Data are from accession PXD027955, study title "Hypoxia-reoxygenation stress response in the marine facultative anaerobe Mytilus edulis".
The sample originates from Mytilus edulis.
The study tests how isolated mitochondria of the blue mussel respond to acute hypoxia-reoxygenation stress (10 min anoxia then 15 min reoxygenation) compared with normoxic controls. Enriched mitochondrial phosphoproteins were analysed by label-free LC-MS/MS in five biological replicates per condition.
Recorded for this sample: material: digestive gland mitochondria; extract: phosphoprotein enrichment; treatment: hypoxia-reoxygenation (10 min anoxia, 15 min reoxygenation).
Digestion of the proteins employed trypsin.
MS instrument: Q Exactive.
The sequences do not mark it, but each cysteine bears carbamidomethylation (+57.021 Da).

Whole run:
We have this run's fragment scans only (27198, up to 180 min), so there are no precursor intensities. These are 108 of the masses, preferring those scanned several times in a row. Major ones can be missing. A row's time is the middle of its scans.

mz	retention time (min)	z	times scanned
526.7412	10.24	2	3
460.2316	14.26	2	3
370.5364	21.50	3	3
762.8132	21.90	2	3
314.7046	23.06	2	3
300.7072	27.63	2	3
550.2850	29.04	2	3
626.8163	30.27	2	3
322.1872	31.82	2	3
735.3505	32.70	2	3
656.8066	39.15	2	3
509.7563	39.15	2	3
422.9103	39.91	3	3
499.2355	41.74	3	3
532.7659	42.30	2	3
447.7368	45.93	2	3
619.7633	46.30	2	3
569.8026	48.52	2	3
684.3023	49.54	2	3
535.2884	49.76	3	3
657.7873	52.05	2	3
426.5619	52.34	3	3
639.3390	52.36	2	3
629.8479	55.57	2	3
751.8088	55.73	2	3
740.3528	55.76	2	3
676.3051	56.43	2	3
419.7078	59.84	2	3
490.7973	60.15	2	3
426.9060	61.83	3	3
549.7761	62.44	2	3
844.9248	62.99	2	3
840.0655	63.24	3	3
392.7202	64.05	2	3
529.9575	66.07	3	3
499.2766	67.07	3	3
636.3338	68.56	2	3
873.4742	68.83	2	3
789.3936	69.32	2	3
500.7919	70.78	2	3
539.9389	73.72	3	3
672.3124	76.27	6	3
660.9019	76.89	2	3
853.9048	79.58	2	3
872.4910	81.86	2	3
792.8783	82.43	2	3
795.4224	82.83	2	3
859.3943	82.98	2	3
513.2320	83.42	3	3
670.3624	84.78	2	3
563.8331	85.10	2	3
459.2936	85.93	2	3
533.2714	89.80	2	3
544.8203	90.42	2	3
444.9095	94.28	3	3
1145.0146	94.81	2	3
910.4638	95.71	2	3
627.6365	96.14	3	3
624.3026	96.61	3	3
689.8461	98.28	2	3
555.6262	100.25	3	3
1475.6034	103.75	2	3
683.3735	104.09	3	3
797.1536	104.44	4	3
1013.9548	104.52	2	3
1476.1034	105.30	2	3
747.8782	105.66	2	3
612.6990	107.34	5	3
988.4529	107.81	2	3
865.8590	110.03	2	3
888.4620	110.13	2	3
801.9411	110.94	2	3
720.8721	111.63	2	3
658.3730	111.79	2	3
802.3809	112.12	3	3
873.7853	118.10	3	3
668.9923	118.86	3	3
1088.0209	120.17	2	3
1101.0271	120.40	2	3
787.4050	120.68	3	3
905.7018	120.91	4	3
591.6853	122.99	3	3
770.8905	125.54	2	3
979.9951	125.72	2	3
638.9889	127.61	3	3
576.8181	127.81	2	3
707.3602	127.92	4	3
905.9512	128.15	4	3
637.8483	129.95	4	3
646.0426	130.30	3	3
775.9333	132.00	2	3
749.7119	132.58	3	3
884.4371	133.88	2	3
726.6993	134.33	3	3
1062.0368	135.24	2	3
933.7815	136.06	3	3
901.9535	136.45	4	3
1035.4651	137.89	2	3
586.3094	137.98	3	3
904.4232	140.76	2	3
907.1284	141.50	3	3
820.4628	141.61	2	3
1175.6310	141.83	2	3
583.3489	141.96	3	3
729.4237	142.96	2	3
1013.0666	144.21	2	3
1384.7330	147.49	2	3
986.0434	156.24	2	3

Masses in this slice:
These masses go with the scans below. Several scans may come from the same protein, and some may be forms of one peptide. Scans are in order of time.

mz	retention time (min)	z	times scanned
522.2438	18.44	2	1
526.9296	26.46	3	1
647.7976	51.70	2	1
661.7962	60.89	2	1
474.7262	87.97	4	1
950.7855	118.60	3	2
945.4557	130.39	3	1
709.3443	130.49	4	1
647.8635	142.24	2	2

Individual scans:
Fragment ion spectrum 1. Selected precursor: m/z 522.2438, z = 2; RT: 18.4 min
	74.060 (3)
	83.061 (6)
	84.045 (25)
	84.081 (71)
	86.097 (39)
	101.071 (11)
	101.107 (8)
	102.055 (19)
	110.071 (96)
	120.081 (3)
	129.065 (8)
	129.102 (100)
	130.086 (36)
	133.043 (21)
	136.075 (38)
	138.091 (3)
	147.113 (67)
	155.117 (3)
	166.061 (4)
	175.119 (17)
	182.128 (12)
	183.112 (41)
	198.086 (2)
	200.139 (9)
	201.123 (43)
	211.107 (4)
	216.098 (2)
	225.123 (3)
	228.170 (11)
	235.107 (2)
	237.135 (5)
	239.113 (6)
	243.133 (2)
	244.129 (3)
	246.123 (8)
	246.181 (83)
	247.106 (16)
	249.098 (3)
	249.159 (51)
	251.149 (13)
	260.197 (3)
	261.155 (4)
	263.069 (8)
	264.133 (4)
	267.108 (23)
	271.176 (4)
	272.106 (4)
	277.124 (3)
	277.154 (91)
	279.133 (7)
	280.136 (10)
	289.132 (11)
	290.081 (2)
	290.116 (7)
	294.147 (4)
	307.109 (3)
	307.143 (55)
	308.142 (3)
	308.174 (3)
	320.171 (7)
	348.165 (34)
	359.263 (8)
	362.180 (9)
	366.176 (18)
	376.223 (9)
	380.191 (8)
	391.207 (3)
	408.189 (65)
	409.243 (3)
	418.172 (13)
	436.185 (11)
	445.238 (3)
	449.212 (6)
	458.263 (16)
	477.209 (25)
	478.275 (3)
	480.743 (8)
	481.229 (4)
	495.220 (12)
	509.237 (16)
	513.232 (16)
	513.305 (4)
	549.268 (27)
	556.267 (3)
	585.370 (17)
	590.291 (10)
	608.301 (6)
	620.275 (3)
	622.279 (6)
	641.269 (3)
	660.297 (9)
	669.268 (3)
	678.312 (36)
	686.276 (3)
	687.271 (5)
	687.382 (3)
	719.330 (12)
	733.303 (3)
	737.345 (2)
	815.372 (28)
Candidate sequences:
* EVHELECK - 0.99
Interpreted peaks:
y1-H2O 129.102
imm. H 110.071
imm. K-NH3 84.081
y1 147.113
y6++ 408.189
y2 307.143
a2 201.123
imm. L/I 86.097
y1-NH3 130.086
y5 678.312
b3-H2O 348.165
y6 815.372
y4 549.268
imm. E-H2O 84.045
b4-H2O 477.209
internal HE 267.108
imm. C(cam) 133.043
a1 102.055
b3 366.176
internal HELE 509.237
y3-H2O 418.172
b6-H2O 719.330
b4 495.220
y2-H2O 289.132
y3 436.185
b5-H2O 590.291
internal HEL-H2O 362.180
y5-H2O 660.297
imm. K 101.107
internal HEL 380.191
y2-NH3 290.116
b5 608.301
internal HE-CO 239.113
y7-NH3++ 449.212
internal VH 237.135
b2-H2O 211.107
internal HE-H2O 249.098
internal EL-H2O 225.123
internal EL 243.133
b6 737.345
internal EC 290.081

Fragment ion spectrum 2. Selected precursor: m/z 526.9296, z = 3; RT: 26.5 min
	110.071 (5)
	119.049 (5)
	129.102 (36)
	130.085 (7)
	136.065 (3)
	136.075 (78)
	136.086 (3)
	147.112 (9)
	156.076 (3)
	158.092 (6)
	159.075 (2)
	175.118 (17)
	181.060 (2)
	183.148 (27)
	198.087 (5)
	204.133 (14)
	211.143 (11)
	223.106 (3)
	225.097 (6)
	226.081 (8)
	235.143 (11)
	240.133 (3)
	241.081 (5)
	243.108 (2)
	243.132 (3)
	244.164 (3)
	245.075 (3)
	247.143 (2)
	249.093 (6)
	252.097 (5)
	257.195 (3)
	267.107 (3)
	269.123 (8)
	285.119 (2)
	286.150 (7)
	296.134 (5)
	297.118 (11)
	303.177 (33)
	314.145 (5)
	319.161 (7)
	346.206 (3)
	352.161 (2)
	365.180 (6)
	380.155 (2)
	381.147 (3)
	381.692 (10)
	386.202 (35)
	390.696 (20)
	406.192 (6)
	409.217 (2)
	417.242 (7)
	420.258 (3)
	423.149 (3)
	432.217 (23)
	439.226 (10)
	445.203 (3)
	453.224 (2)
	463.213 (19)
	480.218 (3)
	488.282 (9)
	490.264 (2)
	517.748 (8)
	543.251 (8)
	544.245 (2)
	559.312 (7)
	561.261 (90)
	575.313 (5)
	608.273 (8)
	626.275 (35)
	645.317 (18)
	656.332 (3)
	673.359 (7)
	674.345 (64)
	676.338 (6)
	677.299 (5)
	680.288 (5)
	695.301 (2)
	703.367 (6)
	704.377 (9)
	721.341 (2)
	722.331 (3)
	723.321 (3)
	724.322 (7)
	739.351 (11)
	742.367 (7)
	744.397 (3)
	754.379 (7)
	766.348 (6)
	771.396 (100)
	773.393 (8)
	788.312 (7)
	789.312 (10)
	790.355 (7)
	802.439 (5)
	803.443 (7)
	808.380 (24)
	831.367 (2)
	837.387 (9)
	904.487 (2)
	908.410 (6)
Candidate sequences:
* KKDEGSYPLEEQR - 0.99
Interpreted peaks:
y6 771.396
y4 561.261
imm. Y 136.075
y5 674.345
b2++ 129.102
y6++ 386.202
y2 303.177
internal PL-CO 183.148
b7 808.380
y3 432.217
b6 645.317
y1 175.118
internal PL 211.143
y4-H2O 543.251
y2-NH3 286.150
y1-NH3 158.092
b2 257.195
internal LE 243.132
internal DE 245.075
y5-H2O 656.332
b8++ 453.224

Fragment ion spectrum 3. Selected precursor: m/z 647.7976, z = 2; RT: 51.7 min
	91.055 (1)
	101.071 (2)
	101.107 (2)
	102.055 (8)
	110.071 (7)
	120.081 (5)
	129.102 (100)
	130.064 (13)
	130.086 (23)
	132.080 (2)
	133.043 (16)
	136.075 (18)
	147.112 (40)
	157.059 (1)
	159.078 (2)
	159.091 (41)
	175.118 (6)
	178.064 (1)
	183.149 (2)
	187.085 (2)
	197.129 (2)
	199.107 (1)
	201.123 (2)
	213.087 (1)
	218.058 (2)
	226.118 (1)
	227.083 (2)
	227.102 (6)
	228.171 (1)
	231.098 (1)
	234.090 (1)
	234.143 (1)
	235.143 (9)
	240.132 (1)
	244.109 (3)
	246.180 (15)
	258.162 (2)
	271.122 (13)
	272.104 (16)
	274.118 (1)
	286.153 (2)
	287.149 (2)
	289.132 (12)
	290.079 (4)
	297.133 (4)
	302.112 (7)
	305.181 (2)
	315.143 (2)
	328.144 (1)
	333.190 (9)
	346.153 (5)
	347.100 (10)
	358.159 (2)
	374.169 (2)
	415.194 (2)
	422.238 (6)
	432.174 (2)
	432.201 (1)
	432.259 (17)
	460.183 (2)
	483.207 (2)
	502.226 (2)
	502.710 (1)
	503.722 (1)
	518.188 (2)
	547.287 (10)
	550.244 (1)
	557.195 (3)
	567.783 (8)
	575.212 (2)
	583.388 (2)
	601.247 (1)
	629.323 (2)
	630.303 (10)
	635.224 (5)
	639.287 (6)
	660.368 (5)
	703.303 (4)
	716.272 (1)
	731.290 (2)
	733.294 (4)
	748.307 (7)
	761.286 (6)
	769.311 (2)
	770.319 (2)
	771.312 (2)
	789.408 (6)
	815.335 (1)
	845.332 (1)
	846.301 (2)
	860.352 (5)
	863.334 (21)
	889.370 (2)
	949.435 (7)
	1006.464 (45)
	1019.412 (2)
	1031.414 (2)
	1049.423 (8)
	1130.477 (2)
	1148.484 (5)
Candidate sequences:
* CKGCEIDWVK - 0.99
Interpreted peaks:
y1-H2O 129.102
y8 1006.464
imm. W 159.091
y1 147.112
y1-NH3 130.086
b7 863.334
y3 432.259
b2-NH3 272.104
a1 133.043
y2 246.180
b2-H2O 271.122
b2 289.132
y4 547.287
internal GCE 347.100
b8 1049.423
y9++ 567.783
imm. E 102.055
y7 949.435
b6 748.307
internal DW 302.112
y6 789.408
precursor-NH3++ 639.287
b3 346.153
y5 660.368
b5 635.224
b9 1148.484
internal CE 290.079
b7-NH3 846.301
b7++ 432.174
internal GC 218.058
internal CEID 518.188
imm. K 101.107
internal EID 358.159
b8-H2O 1031.414
b6-NH3 731.290
internal GCEI 460.183
b9-H2O 1130.477
internal IDW 415.194
internal WV 286.153
b7-H2O 845.332
b3-H2O 328.144
internal DW-CO 274.118
y2-H2O 228.171

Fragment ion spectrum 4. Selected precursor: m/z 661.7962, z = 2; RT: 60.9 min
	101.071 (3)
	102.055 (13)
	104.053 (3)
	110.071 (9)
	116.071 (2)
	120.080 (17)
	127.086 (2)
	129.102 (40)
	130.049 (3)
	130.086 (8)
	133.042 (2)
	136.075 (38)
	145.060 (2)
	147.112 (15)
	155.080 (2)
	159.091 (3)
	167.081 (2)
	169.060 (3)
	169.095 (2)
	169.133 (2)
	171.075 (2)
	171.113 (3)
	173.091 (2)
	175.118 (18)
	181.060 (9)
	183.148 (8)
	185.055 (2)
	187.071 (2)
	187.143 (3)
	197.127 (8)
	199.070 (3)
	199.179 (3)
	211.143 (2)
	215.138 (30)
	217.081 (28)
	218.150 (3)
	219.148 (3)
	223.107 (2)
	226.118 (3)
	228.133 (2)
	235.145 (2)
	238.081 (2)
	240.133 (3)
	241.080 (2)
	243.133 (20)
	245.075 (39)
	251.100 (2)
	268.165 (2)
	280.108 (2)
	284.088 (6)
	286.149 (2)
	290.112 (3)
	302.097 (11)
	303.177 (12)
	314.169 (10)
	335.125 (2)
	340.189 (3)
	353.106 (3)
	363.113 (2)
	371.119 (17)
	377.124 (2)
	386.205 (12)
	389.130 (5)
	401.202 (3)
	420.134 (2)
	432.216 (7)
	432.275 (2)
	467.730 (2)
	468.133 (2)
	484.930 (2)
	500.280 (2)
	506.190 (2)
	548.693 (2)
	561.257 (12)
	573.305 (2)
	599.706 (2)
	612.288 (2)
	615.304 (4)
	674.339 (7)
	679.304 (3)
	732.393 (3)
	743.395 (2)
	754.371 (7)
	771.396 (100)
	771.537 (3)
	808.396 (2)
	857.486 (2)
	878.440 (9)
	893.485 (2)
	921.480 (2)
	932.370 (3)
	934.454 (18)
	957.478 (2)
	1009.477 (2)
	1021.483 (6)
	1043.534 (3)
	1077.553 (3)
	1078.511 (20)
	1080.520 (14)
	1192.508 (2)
Compared with scan 2, this peptide measures about 256.19 Da lighter. Recurring here: that scan's y1, y2, y3, y4, y5, y6 and y6++. Shifted by that mass: scan 2's b6 to 389.130 (b4 here).
Candidate sequences:
* DEGSYPLEEQR - 0.99
Interpreted peaks:
y6 771.396
b2 245.075
imm. Y 136.075
internal LE-CO 215.138
a2 217.081
y9 1078.511
internal LE 243.133
y1 175.118
y7 934.454
b4-H2O 371.119
imm. E 102.055
y2 303.177
y6++ 386.205
y4 561.257
b3 302.097
internal PL-CO 183.148
y5 674.339
y3 432.216
y6-NH3 754.371
y8 1021.483
b3-H2O 284.088
b4 389.130
imm. Q 101.071
internal EG-H2O 169.060
internal SY 251.100
internal PL 211.143
internal EG 187.071
y7++ 467.730
internal SY-CO 223.107
y2-NH3 286.149
internal GS 145.060

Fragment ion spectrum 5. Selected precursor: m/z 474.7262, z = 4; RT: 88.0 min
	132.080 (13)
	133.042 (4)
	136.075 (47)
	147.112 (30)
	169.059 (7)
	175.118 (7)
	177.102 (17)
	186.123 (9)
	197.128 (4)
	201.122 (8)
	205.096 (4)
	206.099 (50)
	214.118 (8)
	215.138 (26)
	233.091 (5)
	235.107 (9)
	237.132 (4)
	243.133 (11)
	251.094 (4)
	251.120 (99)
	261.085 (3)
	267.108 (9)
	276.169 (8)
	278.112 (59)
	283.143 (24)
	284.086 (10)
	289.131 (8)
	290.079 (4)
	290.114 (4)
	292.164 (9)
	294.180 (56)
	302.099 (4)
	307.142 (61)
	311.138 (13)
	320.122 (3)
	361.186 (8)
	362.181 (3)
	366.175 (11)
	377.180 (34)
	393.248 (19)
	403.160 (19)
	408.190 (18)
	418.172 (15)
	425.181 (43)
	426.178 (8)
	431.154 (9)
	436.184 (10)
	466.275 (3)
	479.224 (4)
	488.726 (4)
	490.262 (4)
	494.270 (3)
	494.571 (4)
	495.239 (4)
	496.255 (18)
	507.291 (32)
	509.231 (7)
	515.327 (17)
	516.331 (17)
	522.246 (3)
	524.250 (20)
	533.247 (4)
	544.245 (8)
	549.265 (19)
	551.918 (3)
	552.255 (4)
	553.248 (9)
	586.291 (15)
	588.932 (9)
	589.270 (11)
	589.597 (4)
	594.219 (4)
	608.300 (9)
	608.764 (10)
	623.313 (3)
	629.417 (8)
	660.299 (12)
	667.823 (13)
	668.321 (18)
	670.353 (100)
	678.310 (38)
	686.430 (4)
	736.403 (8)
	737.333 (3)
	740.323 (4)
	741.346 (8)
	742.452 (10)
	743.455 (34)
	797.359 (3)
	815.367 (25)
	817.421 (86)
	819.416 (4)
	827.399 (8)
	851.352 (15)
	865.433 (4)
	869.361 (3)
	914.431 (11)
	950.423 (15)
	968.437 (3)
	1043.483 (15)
Compared with scan 1, this peptide measures about 852.40 Da heavier. Shared peaks include scan 1's y1, y2, y3, y4, y5, y6 and y6++.
Candidate sequences:
* IEGDFYKEVHELECK - 0.99
Interpreted peaks:
y2 307.142
imm. Y 136.075
y5 678.310
y1 147.112
a2 215.138
y6 815.367
y4 549.265
internal LEC 403.160
y6++ 408.190
y10++ iso1 668.321
y8 1043.483
y9++ 586.291
y3-H2O 418.172
y10++ 667.823
y5-H2O 660.299
y7 914.431
internal EVH 366.175
b2 243.133
internal EGD-H2O 284.086
y3 436.184
b5-H2O 544.245
y2-H2O 289.131
y11++ 741.346
internal HELE 509.231
y13+++ iso1 552.255
imm. C(cam) 133.042
y11+++ 494.571
internal EGD 302.099
y2-NH3 290.114
internal GDF 320.122
y8++ 522.246
y13+++ 551.918
y6-H2O 797.359
internal KEVH 494.270
Apparently also in the isolation window: MFYNVFK [z=2] - y2 294.180, y3 393.248, y4 507.291, y5 670.353, y6 817.421

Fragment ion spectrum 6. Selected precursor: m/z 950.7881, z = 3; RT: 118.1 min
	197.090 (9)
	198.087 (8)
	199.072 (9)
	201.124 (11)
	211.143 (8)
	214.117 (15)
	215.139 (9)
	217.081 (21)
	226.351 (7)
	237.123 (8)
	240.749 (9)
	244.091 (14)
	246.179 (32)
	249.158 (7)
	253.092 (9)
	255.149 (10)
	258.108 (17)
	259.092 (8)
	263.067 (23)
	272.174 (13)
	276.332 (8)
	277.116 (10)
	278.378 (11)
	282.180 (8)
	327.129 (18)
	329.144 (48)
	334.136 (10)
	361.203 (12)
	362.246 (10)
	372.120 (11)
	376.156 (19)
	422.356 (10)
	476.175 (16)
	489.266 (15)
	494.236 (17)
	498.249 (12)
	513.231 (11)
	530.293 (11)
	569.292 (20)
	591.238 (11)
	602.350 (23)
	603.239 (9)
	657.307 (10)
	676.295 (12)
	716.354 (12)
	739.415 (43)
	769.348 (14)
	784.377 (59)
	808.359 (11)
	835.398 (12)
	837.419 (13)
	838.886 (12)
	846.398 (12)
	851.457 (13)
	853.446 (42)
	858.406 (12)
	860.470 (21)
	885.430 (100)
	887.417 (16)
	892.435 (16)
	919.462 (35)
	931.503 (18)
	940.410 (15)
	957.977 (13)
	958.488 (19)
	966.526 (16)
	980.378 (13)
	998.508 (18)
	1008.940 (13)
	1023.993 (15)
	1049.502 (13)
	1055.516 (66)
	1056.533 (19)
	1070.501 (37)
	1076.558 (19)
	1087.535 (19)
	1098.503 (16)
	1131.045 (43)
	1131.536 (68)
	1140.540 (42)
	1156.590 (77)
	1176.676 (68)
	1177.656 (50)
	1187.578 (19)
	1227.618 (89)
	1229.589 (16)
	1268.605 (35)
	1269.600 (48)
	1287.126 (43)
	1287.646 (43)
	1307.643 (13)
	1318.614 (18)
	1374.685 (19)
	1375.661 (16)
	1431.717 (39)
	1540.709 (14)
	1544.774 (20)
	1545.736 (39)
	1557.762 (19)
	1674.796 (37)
Candidate sequences:
* NVDM(+15.99)LSEMIQDHDEPILNHLQDVK isolated at M+1 - 0.99
Interpreted peaks:
y10 1176.676
b3 329.144
y6 739.415
y19++ 1131.045
y7 853.446
y2 246.179
y5 602.350
y18++ 1087.535
y20++ 1187.578
y22++ 1318.614
internal IQDH 494.236
b4 476.175
y15-NH3++ 892.435
y8 966.526
b2 214.117
y4 489.266
y3 361.203
b6 676.295
b2-NH3 197.090

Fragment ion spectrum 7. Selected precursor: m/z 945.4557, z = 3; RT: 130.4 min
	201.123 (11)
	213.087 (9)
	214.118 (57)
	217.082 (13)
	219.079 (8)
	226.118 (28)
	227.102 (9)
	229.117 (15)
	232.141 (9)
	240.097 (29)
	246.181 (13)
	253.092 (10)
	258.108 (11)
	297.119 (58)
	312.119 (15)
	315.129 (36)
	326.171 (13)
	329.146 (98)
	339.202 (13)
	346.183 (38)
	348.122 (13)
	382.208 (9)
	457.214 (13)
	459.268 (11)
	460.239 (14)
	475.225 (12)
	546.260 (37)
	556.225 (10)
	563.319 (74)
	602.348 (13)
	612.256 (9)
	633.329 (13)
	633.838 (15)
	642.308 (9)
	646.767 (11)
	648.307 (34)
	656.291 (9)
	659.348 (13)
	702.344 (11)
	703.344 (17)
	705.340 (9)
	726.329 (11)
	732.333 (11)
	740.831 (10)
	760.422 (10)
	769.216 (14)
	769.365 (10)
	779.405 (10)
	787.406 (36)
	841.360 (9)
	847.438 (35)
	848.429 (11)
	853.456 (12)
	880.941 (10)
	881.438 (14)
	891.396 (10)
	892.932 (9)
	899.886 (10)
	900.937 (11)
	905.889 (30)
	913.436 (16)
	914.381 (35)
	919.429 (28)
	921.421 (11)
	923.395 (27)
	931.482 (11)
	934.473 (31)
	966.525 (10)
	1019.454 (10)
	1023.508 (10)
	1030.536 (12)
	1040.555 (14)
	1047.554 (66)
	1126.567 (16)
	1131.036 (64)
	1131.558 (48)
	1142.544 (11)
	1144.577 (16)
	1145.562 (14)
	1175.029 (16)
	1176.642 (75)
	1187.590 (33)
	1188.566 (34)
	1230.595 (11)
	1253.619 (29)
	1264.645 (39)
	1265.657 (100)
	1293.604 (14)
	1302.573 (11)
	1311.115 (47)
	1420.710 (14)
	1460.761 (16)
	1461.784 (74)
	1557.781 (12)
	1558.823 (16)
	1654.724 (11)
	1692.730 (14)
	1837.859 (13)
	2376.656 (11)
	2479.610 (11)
Candidate sequences:
* NVDMLSEMIQDHDEPILNHLQDVK isolated at M+1 - 0.90
Interpreted peaks:
b3 329.146
y19++ 1131.036
b2 214.118
y20++ 1187.590
b3-NH3 312.119
y2 246.181
y5 602.348
y13 1557.781
y7 853.456
y15++ 900.937
y8 966.525
y13++ 779.405

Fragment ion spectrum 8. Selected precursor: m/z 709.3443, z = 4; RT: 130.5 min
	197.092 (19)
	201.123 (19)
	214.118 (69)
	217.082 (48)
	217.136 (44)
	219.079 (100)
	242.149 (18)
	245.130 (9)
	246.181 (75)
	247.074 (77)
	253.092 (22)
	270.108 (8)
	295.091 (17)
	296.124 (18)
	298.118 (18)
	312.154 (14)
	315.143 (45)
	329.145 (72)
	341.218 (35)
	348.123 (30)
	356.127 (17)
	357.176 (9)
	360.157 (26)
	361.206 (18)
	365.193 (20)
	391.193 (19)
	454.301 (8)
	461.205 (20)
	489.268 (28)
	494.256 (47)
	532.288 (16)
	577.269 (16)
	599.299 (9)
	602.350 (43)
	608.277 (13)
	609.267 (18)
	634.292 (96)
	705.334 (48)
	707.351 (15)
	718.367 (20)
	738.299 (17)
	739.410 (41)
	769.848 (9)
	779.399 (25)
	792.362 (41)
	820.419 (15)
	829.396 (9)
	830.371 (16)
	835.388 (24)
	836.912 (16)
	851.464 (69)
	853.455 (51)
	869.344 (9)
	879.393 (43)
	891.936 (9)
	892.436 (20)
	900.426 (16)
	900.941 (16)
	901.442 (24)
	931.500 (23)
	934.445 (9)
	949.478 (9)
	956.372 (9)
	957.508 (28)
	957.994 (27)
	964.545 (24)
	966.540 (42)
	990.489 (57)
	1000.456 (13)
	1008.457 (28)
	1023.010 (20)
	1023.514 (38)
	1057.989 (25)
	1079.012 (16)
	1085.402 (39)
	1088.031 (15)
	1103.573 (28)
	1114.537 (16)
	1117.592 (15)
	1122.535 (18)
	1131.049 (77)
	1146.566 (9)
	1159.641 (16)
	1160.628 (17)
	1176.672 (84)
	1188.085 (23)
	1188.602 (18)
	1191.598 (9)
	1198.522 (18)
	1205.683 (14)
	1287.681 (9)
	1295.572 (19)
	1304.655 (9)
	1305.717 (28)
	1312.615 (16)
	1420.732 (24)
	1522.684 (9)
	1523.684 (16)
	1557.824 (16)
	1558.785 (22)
Candidate sequences:
* NVDMLSEMIQDHDEPILNHLQDVK isolated at M+1 - 0.98
Interpreted peaks:
y10 1176.672
y19++ 1131.049
y2 246.181
b3 329.145
b2 214.118
y7 853.455
y5 602.350
y8 966.540
y6 739.410
y17++ iso1 1023.514
internal ILN 341.218
internal SEM 348.123
y4 489.268
y11 1305.717
y16++ 957.508
internal DML 360.157
y13++ 779.399
y12 1420.732
y15++ iso1 901.442
y17++ 1023.010
internal MLSE 461.205
internal LNH 365.193
y15-NH3++ 892.436
b2-NH3 197.092
y3 361.206
y19-NH3++ 1122.535
y15++ 900.941
y14++ 836.912
y18-NH3++ 1079.012
y10-NH3 1159.641
y13 1557.824
y11-H2O 1287.681
y15-H2O++ 891.936
internal IQD 357.176
b15-NH3++ 869.344

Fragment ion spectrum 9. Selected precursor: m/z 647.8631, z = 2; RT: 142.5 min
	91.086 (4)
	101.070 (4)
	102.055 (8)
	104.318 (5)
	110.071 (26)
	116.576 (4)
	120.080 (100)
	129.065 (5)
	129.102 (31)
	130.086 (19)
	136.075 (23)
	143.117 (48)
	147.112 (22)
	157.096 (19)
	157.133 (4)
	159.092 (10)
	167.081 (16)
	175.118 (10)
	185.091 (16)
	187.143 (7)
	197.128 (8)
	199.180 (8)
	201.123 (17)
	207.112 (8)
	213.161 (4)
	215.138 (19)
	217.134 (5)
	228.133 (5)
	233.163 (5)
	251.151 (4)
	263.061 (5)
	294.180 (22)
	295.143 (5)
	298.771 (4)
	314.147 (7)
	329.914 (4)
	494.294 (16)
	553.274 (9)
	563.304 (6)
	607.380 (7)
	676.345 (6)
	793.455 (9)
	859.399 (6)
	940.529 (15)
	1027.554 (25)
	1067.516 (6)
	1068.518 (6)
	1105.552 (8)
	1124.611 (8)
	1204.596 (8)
Candidate sequences:
* GIPSFWLTVFK - 0.99
Interpreted peaks:
imm. F 120.080
a2 143.117
y1-H2O 129.102
y8 1027.554
y1 147.112
y2 294.180
internal PS-CO 157.096
y1-NH3 130.086
internal LT 215.138
internal TV 201.123
y4 494.294
internal PS 185.091
internal PS-H2O 167.081
y7 940.529
imm. W 159.092
y6 793.455
internal LT-H2O 197.128
y9 1124.611
y5 607.380
internal LT-CO 187.143

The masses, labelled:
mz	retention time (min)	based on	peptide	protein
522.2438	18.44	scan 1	EVHELECK	NAP1L1 (A0A8S3Q040)
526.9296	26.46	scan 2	KKDEGSYPLEEQR	Syndecan (A0A8S3VA31)
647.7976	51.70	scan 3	CKGCEIDWVK	NAP1L1 (A0A8S3Q040)
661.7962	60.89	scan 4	DEGSYPLEEQR	Syndecan (A0A8S3VA31)
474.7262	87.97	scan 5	IEGDFYKEVHELECK	NAP1L1 (A0A8S3Q040)
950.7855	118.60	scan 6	NVDM(+15.99)LSEMIQDHDEPILNHLQDVK isolated at M+1	NAP1L1 (A0A8S3Q040)
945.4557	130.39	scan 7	NVDMLSEMIQDHDEPILNHLQDVK isolated at M+1	NAP1L1 (A0A8S3Q040)
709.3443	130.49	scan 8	NVDMLSEMIQDHDEPILNHLQDVK isolated at M+1	NAP1L1 (A0A8S3Q040)
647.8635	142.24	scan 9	GIPSFWLTVFK	NAP1L1 (A0A8S3Q040)

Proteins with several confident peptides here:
- Scans 1, 3, 5, 6, 7, 8 and 9: 5 peptides of NAP1L1 (MEDL_5331, A0A8S3Q040). These scans cover residues 92-106, 183-217 and 271-280 of its 406 residues.
- Scans 2 and 4: 2 peptides of Syndecan (MEDL_66476, A0A8S3VA31). These scans cover residues 212-224 of its 240 residues.